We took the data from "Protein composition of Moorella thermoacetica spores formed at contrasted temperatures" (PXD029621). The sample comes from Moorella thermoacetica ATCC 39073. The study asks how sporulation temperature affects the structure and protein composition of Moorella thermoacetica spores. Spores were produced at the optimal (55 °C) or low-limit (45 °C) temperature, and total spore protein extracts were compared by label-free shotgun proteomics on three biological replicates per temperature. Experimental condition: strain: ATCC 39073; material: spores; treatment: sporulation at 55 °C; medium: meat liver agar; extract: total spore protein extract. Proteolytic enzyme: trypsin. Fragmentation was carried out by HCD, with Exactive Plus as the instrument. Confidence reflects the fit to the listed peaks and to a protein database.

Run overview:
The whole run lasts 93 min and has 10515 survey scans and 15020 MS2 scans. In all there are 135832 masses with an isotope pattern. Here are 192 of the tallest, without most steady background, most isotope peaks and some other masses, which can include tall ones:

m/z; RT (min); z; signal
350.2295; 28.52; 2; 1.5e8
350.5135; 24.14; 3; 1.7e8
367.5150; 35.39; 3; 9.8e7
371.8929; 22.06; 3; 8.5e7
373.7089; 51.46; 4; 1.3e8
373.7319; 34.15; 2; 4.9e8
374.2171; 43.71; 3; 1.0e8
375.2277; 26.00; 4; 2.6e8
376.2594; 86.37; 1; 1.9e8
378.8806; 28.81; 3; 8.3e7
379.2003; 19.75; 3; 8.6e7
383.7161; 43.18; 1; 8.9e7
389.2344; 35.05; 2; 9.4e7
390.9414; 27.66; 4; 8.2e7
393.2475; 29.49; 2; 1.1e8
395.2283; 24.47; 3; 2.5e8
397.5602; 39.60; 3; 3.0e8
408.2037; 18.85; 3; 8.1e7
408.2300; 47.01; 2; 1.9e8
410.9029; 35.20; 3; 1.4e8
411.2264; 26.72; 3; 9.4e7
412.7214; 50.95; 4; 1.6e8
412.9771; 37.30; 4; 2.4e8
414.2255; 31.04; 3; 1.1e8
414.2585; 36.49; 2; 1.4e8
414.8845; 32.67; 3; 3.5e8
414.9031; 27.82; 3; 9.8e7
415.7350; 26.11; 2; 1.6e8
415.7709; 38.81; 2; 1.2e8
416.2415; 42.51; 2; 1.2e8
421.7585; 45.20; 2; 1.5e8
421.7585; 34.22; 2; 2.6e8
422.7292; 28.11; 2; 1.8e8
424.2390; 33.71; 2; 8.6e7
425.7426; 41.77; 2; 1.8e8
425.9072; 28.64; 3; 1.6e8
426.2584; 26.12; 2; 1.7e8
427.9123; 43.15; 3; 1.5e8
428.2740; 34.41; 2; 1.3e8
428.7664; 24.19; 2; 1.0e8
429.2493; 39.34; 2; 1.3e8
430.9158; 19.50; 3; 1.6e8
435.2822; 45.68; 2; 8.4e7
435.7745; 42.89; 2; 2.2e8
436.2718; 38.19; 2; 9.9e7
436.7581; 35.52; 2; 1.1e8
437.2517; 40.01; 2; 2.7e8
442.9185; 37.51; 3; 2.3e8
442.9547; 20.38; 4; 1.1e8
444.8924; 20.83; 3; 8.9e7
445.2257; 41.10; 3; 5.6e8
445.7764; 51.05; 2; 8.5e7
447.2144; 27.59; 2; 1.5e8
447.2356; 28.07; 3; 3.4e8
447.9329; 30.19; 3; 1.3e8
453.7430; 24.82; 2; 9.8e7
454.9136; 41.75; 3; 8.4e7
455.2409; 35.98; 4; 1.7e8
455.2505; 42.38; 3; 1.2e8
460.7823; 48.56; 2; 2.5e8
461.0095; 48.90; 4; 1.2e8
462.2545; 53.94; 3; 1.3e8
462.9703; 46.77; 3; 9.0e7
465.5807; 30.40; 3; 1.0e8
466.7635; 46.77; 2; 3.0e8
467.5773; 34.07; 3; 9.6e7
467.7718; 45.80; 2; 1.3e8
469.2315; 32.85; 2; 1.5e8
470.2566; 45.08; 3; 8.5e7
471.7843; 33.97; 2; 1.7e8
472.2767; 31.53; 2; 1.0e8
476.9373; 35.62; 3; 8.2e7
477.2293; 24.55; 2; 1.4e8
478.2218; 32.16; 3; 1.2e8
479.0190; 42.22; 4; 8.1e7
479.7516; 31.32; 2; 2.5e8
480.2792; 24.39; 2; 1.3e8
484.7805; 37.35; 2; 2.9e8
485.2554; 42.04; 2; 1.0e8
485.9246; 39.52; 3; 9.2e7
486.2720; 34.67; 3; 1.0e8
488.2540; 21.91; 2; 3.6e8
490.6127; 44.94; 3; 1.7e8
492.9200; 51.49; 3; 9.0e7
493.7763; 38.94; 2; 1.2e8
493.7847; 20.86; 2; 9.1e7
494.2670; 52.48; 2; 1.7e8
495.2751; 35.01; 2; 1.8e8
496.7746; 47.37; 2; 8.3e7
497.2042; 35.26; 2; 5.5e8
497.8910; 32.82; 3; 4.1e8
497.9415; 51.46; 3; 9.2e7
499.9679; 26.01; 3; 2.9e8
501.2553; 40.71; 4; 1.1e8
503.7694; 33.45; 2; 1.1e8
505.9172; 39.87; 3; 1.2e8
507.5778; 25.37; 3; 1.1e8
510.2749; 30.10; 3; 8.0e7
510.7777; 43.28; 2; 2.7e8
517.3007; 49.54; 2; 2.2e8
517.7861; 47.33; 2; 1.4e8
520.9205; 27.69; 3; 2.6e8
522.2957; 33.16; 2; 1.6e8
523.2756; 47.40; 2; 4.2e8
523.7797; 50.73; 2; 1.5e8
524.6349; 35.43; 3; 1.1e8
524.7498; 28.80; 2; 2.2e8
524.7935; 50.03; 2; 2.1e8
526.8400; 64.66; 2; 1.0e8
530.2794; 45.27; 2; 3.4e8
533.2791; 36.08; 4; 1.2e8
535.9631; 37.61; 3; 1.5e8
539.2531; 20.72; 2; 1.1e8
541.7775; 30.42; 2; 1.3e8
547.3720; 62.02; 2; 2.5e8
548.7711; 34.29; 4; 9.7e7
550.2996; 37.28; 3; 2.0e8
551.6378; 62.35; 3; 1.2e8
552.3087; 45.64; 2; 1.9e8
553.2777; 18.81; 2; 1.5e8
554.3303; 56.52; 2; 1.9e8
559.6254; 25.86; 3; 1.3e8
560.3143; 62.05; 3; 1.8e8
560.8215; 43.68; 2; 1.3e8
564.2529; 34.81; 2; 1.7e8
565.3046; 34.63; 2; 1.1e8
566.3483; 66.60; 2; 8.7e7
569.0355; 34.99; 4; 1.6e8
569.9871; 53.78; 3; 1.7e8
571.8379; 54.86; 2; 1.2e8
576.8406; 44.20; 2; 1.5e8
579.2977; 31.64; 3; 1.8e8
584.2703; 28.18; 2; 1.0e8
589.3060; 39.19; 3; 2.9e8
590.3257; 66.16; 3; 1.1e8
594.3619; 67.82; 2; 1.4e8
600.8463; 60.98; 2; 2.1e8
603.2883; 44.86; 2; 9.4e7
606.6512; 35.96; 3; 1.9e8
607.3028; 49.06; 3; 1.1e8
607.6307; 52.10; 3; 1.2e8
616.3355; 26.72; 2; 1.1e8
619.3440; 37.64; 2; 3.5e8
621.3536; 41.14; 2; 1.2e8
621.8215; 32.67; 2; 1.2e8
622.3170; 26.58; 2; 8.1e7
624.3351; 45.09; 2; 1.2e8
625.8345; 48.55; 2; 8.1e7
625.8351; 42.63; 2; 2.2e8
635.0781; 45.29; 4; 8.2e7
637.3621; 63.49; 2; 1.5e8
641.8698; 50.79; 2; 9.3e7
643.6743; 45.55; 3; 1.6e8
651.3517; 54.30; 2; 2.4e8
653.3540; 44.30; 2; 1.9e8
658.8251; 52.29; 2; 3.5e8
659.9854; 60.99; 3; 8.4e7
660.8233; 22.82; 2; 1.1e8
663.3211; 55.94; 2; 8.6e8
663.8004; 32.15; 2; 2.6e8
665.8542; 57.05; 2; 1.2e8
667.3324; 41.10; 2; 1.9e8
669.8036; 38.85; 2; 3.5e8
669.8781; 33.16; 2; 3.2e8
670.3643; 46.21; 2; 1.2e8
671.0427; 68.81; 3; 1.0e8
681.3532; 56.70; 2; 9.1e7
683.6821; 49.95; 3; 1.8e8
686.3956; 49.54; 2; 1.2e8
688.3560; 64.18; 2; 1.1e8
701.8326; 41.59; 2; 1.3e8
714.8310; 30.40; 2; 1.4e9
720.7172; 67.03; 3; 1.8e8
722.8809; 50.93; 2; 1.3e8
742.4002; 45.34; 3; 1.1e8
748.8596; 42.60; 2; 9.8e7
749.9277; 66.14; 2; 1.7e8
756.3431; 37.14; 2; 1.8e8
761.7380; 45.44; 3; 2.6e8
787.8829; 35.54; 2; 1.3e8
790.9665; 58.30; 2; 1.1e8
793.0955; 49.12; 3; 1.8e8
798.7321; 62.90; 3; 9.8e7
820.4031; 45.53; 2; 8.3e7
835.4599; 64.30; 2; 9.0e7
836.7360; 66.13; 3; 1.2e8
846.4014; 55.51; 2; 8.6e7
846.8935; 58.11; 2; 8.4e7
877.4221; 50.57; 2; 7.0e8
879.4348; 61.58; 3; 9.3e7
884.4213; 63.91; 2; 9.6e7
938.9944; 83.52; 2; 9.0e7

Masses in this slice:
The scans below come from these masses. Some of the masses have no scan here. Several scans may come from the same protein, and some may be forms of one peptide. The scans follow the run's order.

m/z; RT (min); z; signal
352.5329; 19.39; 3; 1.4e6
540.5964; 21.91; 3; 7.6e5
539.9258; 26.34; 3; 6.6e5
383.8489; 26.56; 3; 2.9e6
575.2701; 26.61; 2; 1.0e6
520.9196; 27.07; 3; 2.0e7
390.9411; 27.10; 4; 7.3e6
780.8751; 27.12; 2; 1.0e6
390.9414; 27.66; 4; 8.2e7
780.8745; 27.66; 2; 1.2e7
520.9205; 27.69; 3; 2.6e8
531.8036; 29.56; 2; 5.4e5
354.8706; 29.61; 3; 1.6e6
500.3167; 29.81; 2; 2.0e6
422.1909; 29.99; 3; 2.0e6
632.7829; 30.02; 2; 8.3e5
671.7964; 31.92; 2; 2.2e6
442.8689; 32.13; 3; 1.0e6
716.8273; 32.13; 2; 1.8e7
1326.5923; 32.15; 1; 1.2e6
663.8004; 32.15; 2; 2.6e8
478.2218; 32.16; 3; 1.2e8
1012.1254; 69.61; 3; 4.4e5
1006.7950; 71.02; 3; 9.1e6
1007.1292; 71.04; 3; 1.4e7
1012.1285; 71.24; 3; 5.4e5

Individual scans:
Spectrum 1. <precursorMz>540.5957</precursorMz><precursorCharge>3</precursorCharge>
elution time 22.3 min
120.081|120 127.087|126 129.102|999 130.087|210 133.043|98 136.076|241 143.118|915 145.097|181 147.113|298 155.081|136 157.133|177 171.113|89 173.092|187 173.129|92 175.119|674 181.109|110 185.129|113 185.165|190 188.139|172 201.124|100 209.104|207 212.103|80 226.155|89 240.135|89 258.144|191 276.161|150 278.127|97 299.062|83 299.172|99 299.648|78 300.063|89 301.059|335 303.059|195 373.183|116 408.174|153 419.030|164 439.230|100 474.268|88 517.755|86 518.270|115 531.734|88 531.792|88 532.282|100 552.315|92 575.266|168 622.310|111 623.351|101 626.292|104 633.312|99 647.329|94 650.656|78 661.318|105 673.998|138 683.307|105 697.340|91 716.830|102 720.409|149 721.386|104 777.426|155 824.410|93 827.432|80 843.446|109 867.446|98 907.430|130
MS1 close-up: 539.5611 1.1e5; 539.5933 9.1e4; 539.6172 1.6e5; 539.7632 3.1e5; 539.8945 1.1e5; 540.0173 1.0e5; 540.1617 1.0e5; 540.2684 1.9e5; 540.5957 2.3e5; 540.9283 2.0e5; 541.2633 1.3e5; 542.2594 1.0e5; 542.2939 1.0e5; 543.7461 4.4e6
Peptide: HRTC(+57.02)AGC(+57.02)GPALTYR
ID confidence: 0.90
Next best: none
Source protein: Oxalate oxidoreductase subunit beta (Moth_1591, Q2RI42)
What each peak is: 133.043 is imm. C(cam); 136.076 is imm. Y; 175.119 is y1; 276.161 is b2-H2O; 278.127 is b4²⁺; 439.230 is y3; 552.315 is y4; 623.351 is y5; 683.307 is b6; 720.409 is y6; 777.426 is y7

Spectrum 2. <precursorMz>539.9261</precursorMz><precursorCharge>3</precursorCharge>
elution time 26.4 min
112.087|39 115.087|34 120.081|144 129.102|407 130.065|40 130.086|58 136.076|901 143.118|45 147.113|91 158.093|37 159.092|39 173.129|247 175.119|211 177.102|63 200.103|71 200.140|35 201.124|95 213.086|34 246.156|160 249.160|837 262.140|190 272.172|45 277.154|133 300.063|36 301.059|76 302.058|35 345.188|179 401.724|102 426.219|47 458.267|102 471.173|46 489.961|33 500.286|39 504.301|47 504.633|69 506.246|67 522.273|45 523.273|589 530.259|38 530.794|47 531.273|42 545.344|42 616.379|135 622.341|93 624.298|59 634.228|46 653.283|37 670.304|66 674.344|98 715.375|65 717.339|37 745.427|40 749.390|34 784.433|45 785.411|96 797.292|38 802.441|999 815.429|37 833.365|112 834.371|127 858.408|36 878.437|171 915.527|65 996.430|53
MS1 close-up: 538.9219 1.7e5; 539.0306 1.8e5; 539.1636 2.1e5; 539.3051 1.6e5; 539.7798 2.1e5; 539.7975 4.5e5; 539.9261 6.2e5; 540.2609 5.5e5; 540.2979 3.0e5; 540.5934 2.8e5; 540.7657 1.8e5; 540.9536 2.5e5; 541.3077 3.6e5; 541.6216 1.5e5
Peptide: KAPDEEYYVPGH(+57.02)R
ID confidence: 0.75
Next best: other 0.25
Source protein: Oxalate oxidoreductase subunit beta (Moth_1591, Q2RI42), if the peptide is right
What each peak is: 112.087 is imm. R-NH3; 136.076 is imm. Y; 158.093 is y1-NH3; 175.119 is y1; 200.140 is b2; 262.140 is y4²⁺; 426.219 is y3; 471.173 is PDEE internal; 506.246 is y4-NH3; 523.273 is y4; 530.259 is y8-H2O²⁺; 622.341 is y5; 653.283 is b6-NH3; 670.304 is b6; 785.411 is y6; 833.365 is b7; 996.430 is b8

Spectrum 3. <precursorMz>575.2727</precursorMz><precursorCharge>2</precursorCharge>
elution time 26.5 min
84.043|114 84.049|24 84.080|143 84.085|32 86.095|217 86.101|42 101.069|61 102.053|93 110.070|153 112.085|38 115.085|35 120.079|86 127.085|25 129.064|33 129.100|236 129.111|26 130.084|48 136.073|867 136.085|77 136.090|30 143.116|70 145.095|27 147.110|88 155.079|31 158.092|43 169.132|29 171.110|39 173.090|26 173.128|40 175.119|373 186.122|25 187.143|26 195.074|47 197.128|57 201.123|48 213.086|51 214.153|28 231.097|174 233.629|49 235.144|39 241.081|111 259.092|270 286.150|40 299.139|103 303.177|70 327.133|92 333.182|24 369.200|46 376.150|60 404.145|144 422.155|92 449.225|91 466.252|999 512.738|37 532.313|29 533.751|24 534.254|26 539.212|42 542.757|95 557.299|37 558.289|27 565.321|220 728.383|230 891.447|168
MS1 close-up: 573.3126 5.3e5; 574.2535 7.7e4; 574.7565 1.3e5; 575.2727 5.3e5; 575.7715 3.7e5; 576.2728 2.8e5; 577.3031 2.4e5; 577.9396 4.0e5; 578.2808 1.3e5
Peptide: EEYYVPGHR
ID confidence: 0.90
Next best: none
Source protein: Oxalate oxidoreductase subunit beta (Moth_1591, Q2RI42)
What each peak is: 84.043 is imm. E-H2O; 102.053 is a1; 110.070 is imm. H; 112.085 is imm. R-NH3; 136.073 is imm. Y; 158.092 is y1-NH3; 169.132 is VP-CO internal; 175.119 is y1; 197.128 is VP internal; 231.097 is a2; 233.629 is y4²⁺; 241.081 is b2-H2O; 259.092 is b2; 299.139 is YY-CO internal; 327.133 is YY internal; 369.200 is y3; 404.145 is b3-H2O; 422.155 is b3; 449.225 is y4-NH3; 466.252 is y4; 565.321 is y5; 728.383 is y6; 891.447 is y7

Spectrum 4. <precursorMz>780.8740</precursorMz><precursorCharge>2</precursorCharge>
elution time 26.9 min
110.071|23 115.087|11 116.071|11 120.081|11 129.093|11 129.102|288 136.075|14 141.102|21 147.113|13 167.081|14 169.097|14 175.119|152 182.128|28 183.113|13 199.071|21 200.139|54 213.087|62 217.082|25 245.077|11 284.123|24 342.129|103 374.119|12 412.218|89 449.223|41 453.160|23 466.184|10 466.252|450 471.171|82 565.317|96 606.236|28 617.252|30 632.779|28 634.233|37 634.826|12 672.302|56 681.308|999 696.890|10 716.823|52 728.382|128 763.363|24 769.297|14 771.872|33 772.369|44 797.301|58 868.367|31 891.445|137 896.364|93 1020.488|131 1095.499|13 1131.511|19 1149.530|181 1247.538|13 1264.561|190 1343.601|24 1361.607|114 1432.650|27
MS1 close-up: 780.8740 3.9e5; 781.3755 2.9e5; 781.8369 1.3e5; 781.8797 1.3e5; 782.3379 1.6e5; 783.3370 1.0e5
Compared with scan 3, this peptide measures about 411.20 Da heavier. The peaks in common include scan 3's y1, y4, y5, y6 and y7.
Peptide: KAPDEEYYVPGHR
ID confidence: 0.99
Next best: none
Source protein: Oxalate oxidoreductase subunit beta (Moth_1591, Q2RI42)
What each peak is: 110.071 is imm. H; 136.075 is imm. Y; 141.102 is AP-CO internal; 169.097 is AP internal; 175.119 is y1; 182.128 is b2-H2O; 183.113 is b2-NH3; 200.139 is b2; 213.087 is PD internal; 217.082 is DE-CO internal; 245.077 is DE internal; 284.123 is APD internal; 342.129 is PDE internal; 374.119 is DEE internal; 412.218 is b4; 449.223 is y4-NH3; 466.252 is y4; 471.171 is PDEE internal; 565.317 is y5; 632.779 is y10²⁺; 634.233 is PDEEY internal; 672.302 is y11-H2O²⁺; 681.308 is y11²⁺; 716.823 is y12²⁺; 728.382 is y6; 771.872 is parent-H2O²⁺; 772.369 is parent-H2O²⁺ 13C; 797.301 is PDEEYY internal; 891.445 is y7; 1020.488 is y8; 1095.499 is b9; 1131.511 is y9-H2O; 1149.530 is y9; 1247.538 is y10-NH3; 1264.561 is y10; 1343.601 is y11-H2O; 1361.607 is y11; 1432.650 is y12

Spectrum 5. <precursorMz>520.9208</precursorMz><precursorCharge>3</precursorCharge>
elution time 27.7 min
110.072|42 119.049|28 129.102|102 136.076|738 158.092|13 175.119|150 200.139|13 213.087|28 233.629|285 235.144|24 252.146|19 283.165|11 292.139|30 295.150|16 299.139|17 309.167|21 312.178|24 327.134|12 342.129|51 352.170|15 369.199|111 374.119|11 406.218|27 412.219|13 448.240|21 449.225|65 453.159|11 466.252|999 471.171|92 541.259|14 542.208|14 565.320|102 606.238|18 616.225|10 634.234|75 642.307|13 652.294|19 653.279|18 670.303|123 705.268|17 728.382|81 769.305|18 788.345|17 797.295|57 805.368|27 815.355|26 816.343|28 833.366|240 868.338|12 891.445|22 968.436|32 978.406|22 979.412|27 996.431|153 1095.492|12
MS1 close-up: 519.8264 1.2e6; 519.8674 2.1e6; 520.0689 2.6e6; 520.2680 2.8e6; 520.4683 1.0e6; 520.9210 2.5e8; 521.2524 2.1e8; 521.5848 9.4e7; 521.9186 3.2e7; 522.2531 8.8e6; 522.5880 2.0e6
The same neutral mass as scan 4, at another charge. Recurring here: that scan's b2, b4, b9, y1, y4, y5, y6 and y7.
Peptide: KAPDEEYYVPGHR
ID confidence: 0.99
Next best: none
Source protein: Oxalate oxidoreductase subunit beta (Moth_1591, Q2RI42)
What each peak is: 110.072 is imm. H; 136.076 is imm. Y; 158.092 is y1-NH3; 175.119 is y1; 200.139 is b2; 213.087 is PD internal; 233.629 is y4²⁺; 283.165 is y5²⁺; 292.139 is PGH internal; 295.150 is y2-NH3; 299.139 is YY-CO internal; 312.178 is y2; 327.134 is YY internal; 342.129 is PDE internal; 352.170 is y3-NH3; 369.199 is y3; 374.119 is DEE internal; 412.219 is b4; 448.240 is y4-H2O; 449.225 is y4-NH3; 466.252 is y4; 471.171 is PDEE internal; 541.259 is b5; 565.320 is y5; 634.234 is PDEEY internal; 642.307 is a6; 652.294 is b6-H2O; 653.279 is b6-NH3; 670.303 is b6; 728.382 is y6; 797.295 is PDEEYY internal; 805.368 is a7; 815.355 is b7-H2O; 816.343 is b7-NH3; 833.366 is b7; 891.445 is y7; 968.436 is a8; 979.412 is b8-NH3; 996.431 is b8; 1095.492 is b9

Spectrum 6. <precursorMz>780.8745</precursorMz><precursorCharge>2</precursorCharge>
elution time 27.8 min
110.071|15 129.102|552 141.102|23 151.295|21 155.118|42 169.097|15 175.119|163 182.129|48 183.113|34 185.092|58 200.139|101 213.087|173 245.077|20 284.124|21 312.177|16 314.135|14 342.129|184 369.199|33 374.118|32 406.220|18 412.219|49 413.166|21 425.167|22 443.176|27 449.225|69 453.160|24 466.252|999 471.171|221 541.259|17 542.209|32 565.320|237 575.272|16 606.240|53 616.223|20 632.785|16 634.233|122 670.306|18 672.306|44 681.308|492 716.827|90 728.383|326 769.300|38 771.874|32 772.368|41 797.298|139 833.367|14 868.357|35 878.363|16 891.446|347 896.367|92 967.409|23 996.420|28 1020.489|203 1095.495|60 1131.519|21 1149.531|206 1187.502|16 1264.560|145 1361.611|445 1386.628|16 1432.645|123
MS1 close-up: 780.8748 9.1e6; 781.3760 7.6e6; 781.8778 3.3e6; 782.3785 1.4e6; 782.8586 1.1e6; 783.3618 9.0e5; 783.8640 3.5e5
Same precursor as scan 4. The peaks in common include that scan's y8, y9, y10, y10²⁺, y11, y11²⁺, y12 and y12²⁺.
Peptide: KAPDEEYYVPGHR
ID confidence: 0.99
Next best: none
Source protein: Oxalate oxidoreductase subunit beta (Moth_1591, Q2RI42)
What each peak is: 110.071 is imm. H; 141.102 is AP-CO internal; 169.097 is AP internal; 175.119 is y1; 182.129 is b2-H2O; 183.113 is b2-NH3; 185.092 is PD-CO internal; 200.139 is b2; 213.087 is PD internal; 245.077 is DE internal; 284.124 is APD internal; 312.177 is y2; 342.129 is PDE internal; 369.199 is y3; 374.118 is DEE internal; 412.219 is b4; 413.166 is APDE internal; 449.225 is y4-NH3; 466.252 is y4; 471.171 is PDEE internal; 541.259 is b5; 565.320 is y5; 575.272 is y9²⁺; 632.785 is y10²⁺; 634.233 is PDEEY internal; 670.306 is b6; 672.306 is y11-H2O²⁺; 681.308 is y11²⁺; 716.827 is y12²⁺; 728.383 is y6; 771.874 is parent-H2O²⁺; 772.368 is parent-NH3²⁺; 797.298 is PDEEYY internal; 833.367 is b7; 891.446 is y7; 1020.489 is y8; 1095.495 is b9; 1131.519 is y9-H2O; 1149.531 is y9; 1264.560 is y10; 1361.611 is y11; 1386.628 is b12; 1432.645 is y12

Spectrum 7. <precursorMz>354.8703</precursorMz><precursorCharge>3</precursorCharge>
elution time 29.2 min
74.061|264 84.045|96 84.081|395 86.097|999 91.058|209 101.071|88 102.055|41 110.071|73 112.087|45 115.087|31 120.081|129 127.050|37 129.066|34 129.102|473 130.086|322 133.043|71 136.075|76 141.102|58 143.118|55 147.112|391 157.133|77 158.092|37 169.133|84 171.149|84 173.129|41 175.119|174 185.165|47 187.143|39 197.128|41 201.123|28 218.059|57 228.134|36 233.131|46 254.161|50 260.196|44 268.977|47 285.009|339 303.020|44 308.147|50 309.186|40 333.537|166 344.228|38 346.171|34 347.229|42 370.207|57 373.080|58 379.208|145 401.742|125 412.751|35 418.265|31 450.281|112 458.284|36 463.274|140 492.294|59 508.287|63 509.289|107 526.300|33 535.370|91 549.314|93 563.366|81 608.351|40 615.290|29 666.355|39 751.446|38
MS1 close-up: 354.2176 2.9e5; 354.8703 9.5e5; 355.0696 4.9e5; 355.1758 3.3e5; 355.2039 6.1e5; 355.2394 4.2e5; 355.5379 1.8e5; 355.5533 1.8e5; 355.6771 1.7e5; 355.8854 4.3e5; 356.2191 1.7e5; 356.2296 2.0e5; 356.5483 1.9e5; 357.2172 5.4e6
Peptide: M(+15.99)LDRIASIK
ID confidence: 0.99
Next best: none
Source protein: Oxalate oxidoreductase subunit beta (Moth_1591, Q2RI42)
What each peak is: 74.061 is y1²⁺; 84.081 is imm. K-NH3; 86.097 is imm. L/I; 112.087 is imm. R-NH3; 129.102 is y1-H2O; 130.086 is y1-NH3; 147.112 is y1; 197.128 is b2-CH4SO; 201.123 is y4-NH3²⁺; 233.131 is a2; 260.196 is y2; 333.537 is parent-CH4SO³⁺; 344.228 is y6²⁺; 347.229 is y3; 401.742 is y7²⁺; 418.265 is y4; 458.284 is y8²⁺

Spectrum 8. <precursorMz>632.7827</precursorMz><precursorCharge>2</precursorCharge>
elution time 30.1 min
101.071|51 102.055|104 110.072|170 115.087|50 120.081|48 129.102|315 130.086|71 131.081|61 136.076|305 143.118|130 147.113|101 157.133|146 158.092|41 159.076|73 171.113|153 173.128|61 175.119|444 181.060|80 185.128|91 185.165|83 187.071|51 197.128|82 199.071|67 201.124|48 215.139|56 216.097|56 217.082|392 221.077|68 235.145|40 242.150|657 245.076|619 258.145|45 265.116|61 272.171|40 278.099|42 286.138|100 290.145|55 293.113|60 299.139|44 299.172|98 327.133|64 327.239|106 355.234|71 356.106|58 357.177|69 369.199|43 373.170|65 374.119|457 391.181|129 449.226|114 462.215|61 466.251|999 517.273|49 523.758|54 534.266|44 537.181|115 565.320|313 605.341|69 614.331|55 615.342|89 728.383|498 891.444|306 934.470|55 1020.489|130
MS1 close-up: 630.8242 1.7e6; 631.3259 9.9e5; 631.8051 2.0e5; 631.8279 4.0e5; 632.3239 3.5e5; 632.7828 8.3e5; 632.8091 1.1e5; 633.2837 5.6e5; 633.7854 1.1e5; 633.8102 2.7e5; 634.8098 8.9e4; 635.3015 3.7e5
Against scan 3, this peptide measures about 115.02 Da heavier. The peaks in common include that scan's y1, y3, y4, y5, y6 and y7. Shifted by that mass: scan 3's b2 to 374.119 (b3 here), b3 to 537.181 (b4 here).
Peptide: DEEYYVPGHR
ID confidence: 0.99
Next best: none
Source protein: Oxalate oxidoreductase subunit beta (Moth_1591, Q2RI42)
What each peak is: 102.055 is imm. E; 110.072 is imm. H; 136.076 is imm. Y; 158.092 is y1-NH3; 175.119 is y1; 197.128 is VP internal; 217.082 is a2; 245.076 is b2; 265.116 is EY-CO internal; 293.113 is EY internal; 299.139 is YY-CO internal; 327.133 is YY internal; 356.106 is b3-H2O; 369.199 is y3; 374.119 is b3; 449.226 is y4-NH3; 466.251 is y4; 537.181 is b4; 565.320 is y5; 728.383 is y6; 891.444 is y7; 1020.489 is y8

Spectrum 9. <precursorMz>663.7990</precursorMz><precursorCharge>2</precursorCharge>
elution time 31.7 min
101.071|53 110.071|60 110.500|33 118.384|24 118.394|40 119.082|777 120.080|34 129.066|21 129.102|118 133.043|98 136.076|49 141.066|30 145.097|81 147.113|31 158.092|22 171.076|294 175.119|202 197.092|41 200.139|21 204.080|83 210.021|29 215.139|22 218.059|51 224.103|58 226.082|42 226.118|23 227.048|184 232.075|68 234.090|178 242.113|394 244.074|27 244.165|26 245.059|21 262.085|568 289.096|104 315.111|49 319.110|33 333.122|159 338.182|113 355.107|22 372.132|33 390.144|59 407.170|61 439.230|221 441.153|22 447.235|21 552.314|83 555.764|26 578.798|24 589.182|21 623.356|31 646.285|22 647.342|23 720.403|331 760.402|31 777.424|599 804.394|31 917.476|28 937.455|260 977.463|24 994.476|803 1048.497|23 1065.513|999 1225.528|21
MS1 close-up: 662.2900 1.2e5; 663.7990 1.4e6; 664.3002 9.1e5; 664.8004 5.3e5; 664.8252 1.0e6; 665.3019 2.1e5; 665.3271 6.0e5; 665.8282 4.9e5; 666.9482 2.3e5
Relative to scan 1, the neutral mass is about 293.18 Da lighter. Recurring here: that scan's y1, y3, y4, y5, y6 and y7.
Peptide: TC(+57.02)AGC(+57.02)GPALTYR
ID confidence: 0.99
Next best: none
Source protein: Oxalate oxidoreductase subunit beta (Moth_1591, Q2RI42)
What each peak is: 101.071 is AG-CO internal; 129.066 is AG internal; 133.043 is imm. C(cam); 136.076 is imm. Y; 158.092 is y1-NH3; 175.119 is y1; 204.080 is C(+57.02)A-CO internal; 215.139 is LT internal; 218.059 is GC(+57.02) internal; 226.118 is GPA internal; 232.075 is C(+57.02)A internal; 234.090 is a2; 244.074 is b2-H2O; 262.085 is b2; 289.096 is C(+57.02)AG internal; 315.111 is b3-H2O; 333.122 is b3; 338.182 is y2; 372.132 is b4-H2O; 390.144 is b4; 439.230 is y3; 552.314 is y4; 589.182 is b6-H2O; 623.356 is y5; 720.403 is y6; 760.402 is y7-NH3; 777.424 is y7; 937.455 is y8; 994.476 is y9; 1048.497 is y10-NH3; 1065.513 is y10

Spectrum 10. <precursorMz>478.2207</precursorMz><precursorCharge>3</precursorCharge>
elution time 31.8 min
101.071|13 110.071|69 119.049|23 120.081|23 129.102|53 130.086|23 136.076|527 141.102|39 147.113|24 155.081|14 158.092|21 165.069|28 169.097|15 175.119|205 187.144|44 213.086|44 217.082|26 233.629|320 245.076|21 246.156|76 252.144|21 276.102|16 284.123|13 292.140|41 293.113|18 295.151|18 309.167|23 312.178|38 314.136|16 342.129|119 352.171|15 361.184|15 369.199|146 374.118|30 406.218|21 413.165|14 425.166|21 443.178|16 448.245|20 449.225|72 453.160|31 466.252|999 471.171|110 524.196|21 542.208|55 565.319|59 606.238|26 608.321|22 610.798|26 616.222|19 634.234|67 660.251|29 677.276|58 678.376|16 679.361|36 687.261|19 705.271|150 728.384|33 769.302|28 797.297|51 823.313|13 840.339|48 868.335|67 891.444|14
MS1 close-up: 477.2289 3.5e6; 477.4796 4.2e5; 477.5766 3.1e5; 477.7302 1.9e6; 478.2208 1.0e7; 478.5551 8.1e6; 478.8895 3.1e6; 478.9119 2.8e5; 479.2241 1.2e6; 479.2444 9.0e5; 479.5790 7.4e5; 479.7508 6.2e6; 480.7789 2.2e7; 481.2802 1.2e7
Relative to scan 4, the neutral mass is about 128.09 Da lighter. The peaks in common include scan 4's y1, y4, y5, y6 and y7. Moved by the same mass: scan 4's b4 to 284.123 (b3 here).
Peptide: APDEEYYVPGHR
ID confidence: 0.99
Next best: none
Source protein: Oxalate oxidoreductase subunit beta (Moth_1591, Q2RI42)
What each peak is: 110.071 is imm. H; 136.076 is imm. Y; 141.102 is a2; 155.081 is PG internal; 158.092 is y1-NH3; 169.097 is b2; 175.119 is y1; 213.086 is PD internal; 217.082 is DE-CO internal; 233.629 is y4²⁺; 245.076 is DE internal; 284.123 is b3; 292.140 is PGH internal; 293.113 is EY internal; 295.151 is y2-NH3; 312.178 is y2; 342.129 is PDE internal; 352.171 is y3-NH3; 369.199 is y3; 374.118 is DEE internal; 413.165 is b4; 449.225 is y4-NH3; 466.252 is y4; 471.171 is PDEE internal; 524.196 is b5-H2O; 542.208 is b5; 565.319 is y5; 634.234 is PDEEY internal; 677.276 is a6; 687.261 is b6-H2O; 705.271 is b6; 728.384 is y6; 797.297 is PDEEYY internal; 840.339 is a7; 868.335 is b7; 891.444 is y7

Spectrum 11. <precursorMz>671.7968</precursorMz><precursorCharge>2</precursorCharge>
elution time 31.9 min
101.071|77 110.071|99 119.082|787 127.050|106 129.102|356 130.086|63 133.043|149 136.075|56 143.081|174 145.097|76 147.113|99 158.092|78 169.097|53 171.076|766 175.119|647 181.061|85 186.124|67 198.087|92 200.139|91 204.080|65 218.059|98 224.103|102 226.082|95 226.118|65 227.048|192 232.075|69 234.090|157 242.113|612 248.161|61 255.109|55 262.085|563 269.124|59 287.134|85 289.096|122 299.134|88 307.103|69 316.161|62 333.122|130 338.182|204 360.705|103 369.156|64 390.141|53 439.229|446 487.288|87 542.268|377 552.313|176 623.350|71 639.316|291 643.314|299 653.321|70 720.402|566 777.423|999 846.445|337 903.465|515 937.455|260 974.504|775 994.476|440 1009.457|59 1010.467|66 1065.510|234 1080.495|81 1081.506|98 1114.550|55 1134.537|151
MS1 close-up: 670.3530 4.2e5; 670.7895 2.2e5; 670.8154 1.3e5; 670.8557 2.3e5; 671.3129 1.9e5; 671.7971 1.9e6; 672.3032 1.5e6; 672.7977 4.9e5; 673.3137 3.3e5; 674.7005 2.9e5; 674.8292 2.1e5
Peptide: unknown

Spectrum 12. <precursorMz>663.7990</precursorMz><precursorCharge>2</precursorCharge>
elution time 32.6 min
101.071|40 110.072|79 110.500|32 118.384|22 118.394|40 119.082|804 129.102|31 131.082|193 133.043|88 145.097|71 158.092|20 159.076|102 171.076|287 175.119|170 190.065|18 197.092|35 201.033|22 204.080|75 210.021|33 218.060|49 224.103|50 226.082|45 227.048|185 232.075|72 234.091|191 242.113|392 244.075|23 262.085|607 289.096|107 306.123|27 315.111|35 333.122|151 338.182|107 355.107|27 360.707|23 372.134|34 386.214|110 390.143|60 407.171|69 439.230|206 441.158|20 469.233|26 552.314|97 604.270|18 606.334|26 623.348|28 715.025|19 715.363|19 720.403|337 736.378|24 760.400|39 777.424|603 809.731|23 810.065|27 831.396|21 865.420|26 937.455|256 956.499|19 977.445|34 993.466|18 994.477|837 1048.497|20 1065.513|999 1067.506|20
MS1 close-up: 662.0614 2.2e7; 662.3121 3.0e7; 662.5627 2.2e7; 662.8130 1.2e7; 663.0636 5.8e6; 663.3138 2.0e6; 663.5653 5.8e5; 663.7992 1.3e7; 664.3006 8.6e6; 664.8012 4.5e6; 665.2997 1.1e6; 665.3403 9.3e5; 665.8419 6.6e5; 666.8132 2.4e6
Same precursor as scan 9. Recurring here: that scan's y3, y4, y5, y6, y7, y8, y9 and y10.
Peptide: TC(+57.02)AGC(+57.02)GPALTYR
ID confidence: 0.99
Next best: none
Source protein: Oxalate oxidoreductase subunit beta (Moth_1591, Q2RI42)
What each peak is: 133.043 is imm. C(cam); 158.092 is y1-NH3; 175.119 is y1; 190.065 is GC(+57.02)-CO internal; 204.080 is C(+57.02)A-CO internal; 218.060 is GC(+57.02) internal; 232.075 is C(+57.02)A internal; 234.091 is a2; 244.075 is b2-H2O; 262.085 is b2; 289.096 is C(+57.02)AG internal; 315.111 is b3-H2O; 333.122 is b3; 338.182 is y2; 360.707 is y6²⁺; 372.134 is b4-H2O; 390.143 is b4; 439.230 is y3; 469.233 is y8²⁺; 552.314 is y4; 604.270 is y11-H2O²⁺; 623.348 is y5; 720.403 is y6; 760.400 is y7-NH3; 777.424 is y7; 937.455 is y8; 977.445 is y9-NH3; 994.477 is y9; 1048.497 is y10-NH3; 1065.513 is y10

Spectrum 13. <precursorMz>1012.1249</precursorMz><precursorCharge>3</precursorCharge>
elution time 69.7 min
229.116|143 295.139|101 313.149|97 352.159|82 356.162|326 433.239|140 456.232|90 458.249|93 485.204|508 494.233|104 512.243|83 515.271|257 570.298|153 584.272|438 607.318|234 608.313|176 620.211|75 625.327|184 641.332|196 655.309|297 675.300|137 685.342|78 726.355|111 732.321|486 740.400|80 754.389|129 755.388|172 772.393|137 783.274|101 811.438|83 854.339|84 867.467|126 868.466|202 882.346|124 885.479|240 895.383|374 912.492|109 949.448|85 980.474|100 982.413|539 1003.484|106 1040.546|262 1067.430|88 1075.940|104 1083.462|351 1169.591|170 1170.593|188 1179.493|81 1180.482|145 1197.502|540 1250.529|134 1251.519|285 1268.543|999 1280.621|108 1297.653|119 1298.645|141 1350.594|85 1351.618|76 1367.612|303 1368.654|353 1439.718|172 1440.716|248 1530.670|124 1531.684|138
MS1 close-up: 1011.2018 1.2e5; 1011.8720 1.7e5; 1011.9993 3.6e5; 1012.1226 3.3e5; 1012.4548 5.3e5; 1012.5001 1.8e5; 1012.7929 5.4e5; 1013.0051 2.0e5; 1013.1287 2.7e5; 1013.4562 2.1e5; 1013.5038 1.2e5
Peptide: AAGPNTIFIGPTGC(+57.02)M(+15.99)YVANTSYGC(+57.02)GPWR
ID confidence: 0.99
Next best: none
Source protein: Oxalate oxidoreductase subunit beta (Moth_1591, Q2RI42)
What each peak is: 295.139 is PNT-H2O internal; 313.149 is PNT internal; 458.249 is y3; 494.233 is b6-H2O; 512.243 is b6; 515.271 is y4; 607.318 is b7-H2O; 625.327 is b7; 675.300 is y5; 732.321 is y6; 754.389 is b8-H2O; 772.393 is b8; 867.467 is b9-H2O; 885.479 is b9; 895.383 is y7; 982.413 is y8; 1083.462 is y9; 1179.493 is y10-H2O; 1180.482 is y10-NH3; 1197.502 is y10; 1250.529 is y11-H2O; 1251.519 is y11-NH3; 1268.543 is y11; 1350.594 is y12-NH3; 1367.612 is y12; 1530.670 is y13; 1531.684 is y13 13C

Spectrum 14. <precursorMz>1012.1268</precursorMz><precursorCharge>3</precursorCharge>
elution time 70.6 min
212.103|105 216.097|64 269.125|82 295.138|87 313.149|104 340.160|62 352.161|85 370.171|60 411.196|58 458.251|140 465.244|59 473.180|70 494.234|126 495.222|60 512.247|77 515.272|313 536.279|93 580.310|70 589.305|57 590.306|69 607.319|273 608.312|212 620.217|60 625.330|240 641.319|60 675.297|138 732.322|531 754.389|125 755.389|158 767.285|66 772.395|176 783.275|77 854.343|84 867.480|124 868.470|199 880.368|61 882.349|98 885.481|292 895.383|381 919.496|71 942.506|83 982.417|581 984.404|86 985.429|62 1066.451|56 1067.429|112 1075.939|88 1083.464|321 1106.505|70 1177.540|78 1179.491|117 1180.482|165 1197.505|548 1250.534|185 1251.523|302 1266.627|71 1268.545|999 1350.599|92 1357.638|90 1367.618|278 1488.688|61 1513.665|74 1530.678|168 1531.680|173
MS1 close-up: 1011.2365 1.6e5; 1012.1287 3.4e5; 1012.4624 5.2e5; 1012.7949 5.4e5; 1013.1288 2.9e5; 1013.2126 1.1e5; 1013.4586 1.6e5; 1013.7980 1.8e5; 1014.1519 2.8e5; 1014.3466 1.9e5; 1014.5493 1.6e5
Same precursor as scan 13. Recurring here: scan 13's y6, y7, y8, y9, y10, y11, y12 and y13.
Peptide: AAGPNTIFIGPTGC(+57.02)M(+15.99)YVANTSYGC(+57.02)GPWR
ID confidence: 0.99
Next best: none
Source protein: Oxalate oxidoreductase subunit beta (Moth_1591, Q2RI42)
What each peak is: 212.103 is PN internal; 216.097 is NT internal; 269.125 is GPN internal; 295.138 is PNT-H2O internal; 313.149 is PNT internal; 340.160 is AGPN internal; 370.171 is GPNT internal; 411.196 is b5; 458.251 is y3; 494.234 is b6-H2O; 495.222 is b6-NH3; 512.247 is b6; 515.272 is y4; 607.319 is b7-H2O; 625.330 is b7; 675.297 is y5; 732.322 is y6; 754.389 is b8-H2O; 772.395 is b8; 867.480 is b9-H2O; 885.481 is b9; 895.383 is y7; 942.506 is b10; 982.417 is y8; 1066.451 is y9-NH3; 1083.464 is y9; 1179.491 is y10-H2O; 1180.482 is y10-NH3; 1197.505 is y10; 1250.534 is y11-H2O; 1251.523 is y11-NH3; 1268.545 is y11; 1350.599 is y12-NH3; 1357.638 is b14; 1367.618 is y12; 1513.665 is y13-NH3; 1530.678 is y13; 1531.680 is y13 13C

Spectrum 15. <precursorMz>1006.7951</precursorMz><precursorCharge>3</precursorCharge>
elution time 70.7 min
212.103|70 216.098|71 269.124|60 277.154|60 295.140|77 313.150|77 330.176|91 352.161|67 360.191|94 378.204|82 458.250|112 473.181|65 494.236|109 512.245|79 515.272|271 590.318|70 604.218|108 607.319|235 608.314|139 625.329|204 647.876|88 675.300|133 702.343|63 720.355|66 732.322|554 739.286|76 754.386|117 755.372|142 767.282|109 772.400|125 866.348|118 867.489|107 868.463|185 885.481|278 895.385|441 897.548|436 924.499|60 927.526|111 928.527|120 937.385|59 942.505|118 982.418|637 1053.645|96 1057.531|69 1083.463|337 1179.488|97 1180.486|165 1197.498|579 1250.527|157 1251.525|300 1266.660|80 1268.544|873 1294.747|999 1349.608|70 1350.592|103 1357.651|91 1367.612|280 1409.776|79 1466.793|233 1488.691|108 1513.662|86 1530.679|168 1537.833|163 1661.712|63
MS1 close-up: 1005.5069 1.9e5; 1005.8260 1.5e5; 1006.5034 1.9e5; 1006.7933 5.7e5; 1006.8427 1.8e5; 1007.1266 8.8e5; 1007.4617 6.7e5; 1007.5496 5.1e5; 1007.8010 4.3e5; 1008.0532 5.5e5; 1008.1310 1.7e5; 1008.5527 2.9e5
Relative to scan 13, the neutral mass is about 15.99 Da lighter. Shared peaks include that scan's y6, y7, y8, y9, y10, y11, y12 and y13.
Peptide: AAGPNTIFIGPTGC(+57.02)MYVANTSYGC(+57.02)GPWR
ID confidence: 0.99
Next best: none
Source protein: Oxalate oxidoreductase subunit beta (Moth_1591, Q2RI42)
What each peak is: 212.103 is PN internal; 216.098 is NT internal; 269.124 is GPN internal; 295.140 is PNT-H2O internal; 313.150 is PNT internal; 458.250 is y3; 494.236 is b6-H2O; 512.245 is b6; 515.272 is y4; 607.319 is b7-H2O; 625.329 is b7; 675.300 is y5; 732.322 is y6; 754.386 is b8-H2O; 755.372 is b8-NH3; 772.400 is b8; 885.481 is b9; 895.385 is y7; 924.499 is b10-H2O; 942.505 is b10; 982.418 is y8; 1083.463 is y9; 1179.488 is y10-H2O; 1180.486 is y10-NH3; 1197.498 is y10; 1250.527 is y11-H2O; 1251.525 is y11-NH3; 1268.544 is y11; 1349.608 is y12-H2O; 1350.592 is y12-NH3; 1357.651 is b14; 1367.612 is y12; 1488.691 is b15; 1513.662 is y13-NH3; 1530.679 is y13; 1661.712 is y14
Likely also present: LYTVAGDPGSGVPGILATVAR, charge 2, m/z 1007.55; its peaks: 277.154 is b2; 378.204 is b3; 720.355 is b7; 897.548 is y9; 1053.645 is y11; 1294.747 is y14; 1409.776 is y15; 1466.793 is y16; 1537.833 is y17

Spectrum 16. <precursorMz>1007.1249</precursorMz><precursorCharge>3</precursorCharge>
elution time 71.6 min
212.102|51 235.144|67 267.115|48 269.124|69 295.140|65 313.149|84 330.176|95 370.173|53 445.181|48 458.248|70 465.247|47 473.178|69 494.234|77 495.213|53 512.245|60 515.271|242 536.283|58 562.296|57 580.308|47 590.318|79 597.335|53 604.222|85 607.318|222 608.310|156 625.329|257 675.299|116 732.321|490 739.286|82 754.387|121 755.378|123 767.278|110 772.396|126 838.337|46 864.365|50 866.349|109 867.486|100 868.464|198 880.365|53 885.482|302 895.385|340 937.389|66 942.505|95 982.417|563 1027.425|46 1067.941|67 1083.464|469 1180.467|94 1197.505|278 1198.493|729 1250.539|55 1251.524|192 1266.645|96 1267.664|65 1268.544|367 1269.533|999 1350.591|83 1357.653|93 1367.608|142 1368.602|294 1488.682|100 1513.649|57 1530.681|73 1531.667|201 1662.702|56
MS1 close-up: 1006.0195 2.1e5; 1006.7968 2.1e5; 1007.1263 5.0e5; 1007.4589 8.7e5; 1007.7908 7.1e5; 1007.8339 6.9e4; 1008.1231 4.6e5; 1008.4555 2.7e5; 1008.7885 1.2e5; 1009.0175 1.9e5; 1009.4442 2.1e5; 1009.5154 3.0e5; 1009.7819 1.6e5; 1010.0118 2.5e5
Relative to scan 15, this peptide measures about 0.99 Da heavier. Recurring here: scan 15's b15, y3, y4, y5, y6, y7, y8 and y9. Moved by the same mass: that scan's y10 to 1198.493, y11 to 1269.533, y12 to 1368.602, y13 to 1531.667, y14 to 1662.702.
Peptide: AAGPNTIFIGPTGC(+57.02)MYVAN(+0.98)TSYGC(+57.02)GPWR
ID confidence: 0.70
Next best: AAGPNTIFIGPTGC(+57.02)MYVANTSYGC(+57.02)GPWR isolated at M+1 0.05; other 0.25
Deamidation and a 13C precursor both add about 1 Da.
Source protein: Oxalate oxidoreductase subunit beta (Moth_1591, Q2RI42), if the peptide is right
What each peak is (top candidate): 212.102 is PN internal; 269.124 is GPN internal; 295.140 is PNT-H2O internal; 313.149 is PNT internal; 370.173 is GPNT internal; 458.248 is y3; 494.234 is b6-H2O; 512.245 is b6; 515.271 is y4; 597.335 is a7; 607.318 is b7-H2O; 625.329 is b7; 675.299 is y5; 732.321 is y6; 754.387 is b8-H2O; 772.396 is b8; 885.482 is b9; 895.385 is y7; 942.505 is b10; 982.417 is y8; 1067.941 is y19²⁺; 1083.464 is y9; 1198.493 is y10; 1251.524 is y11-H2O; 1269.533 is y11; 1350.591 is y12-H2O; 1357.653 is b14; 1368.602 is y12; 1488.682 is b15; 1513.649 is y13-H2O; 1531.667 is y13; 1662.702 is y14

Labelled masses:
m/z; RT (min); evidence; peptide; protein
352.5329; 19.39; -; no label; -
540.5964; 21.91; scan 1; HRTC(+57.02)AGC(+57.02)GPALTYR; Moth_1591
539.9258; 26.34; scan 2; KAPDEEYYVPGH(+57.02)R (uncertain); Moth_1591, if the peptide is right
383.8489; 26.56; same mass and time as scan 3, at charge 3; EEYYVPGHR; Moth_1591
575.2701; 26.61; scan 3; EEYYVPGHR; Moth_1591
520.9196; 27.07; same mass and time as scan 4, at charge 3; KAPDEEYYVPGHR; Moth_1591
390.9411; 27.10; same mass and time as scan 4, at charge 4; KAPDEEYYVPGHR; Moth_1591
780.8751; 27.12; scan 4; KAPDEEYYVPGHR; Moth_1591
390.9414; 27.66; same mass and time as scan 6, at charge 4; KAPDEEYYVPGHR; Moth_1591
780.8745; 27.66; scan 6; KAPDEEYYVPGHR; Moth_1591
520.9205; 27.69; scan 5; KAPDEEYYVPGHR; Moth_1591
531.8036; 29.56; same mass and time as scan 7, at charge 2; M(+15.99)LDRIASIK; Moth_1591
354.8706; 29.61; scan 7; M(+15.99)LDRIASIK; Moth_1591
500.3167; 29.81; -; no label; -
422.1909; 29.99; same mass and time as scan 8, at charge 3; DEEYYVPGHR; Moth_1591
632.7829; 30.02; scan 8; DEEYYVPGHR; Moth_1591
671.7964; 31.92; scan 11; no label; -
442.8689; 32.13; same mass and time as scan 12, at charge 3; TC(+57.02)AGC(+57.02)GPALTYR; Moth_1591
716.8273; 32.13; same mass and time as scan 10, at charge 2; APDEEYYVPGHR; Moth_1591
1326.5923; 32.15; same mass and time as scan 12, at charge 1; TC(+57.02)AGC(+57.02)GPALTYR; Moth_1591
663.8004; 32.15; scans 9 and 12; TC(+57.02)AGC(+57.02)GPALTYR; Moth_1591
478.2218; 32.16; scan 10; APDEEYYVPGHR; Moth_1591
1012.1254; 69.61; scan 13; AAGPNTIFIGPTGC(+57.02)M(+15.99)YVANTSYGC(+57.02)GPWR; Moth_1591
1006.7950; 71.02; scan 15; AAGPNTIFIGPTGC(+57.02)MYVANTSYGC(+57.02)GPWR; Moth_1591
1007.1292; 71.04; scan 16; AAGPNTIFIGPTGC(+57.02)MYVAN(+0.98)TSYGC(+57.02)GPWR (uncertain); Moth_1591, if the peptide is right
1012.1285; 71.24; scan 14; AAGPNTIFIGPTGC(+57.02)M(+15.99)YVANTSYGC(+57.02)GPWR; Moth_1591

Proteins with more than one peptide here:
- Scans 1, 3, 4, 5, 6, 7, 8, 9, 10, 12, 13, 14 and 15: 8 peptides of Oxalate oxidoreductase subunit beta (Moth_1591, Q2RI42). These scans cover residues 1-34 and 39-66 of its 314 residues. Scans 2 and 16 may belong here too.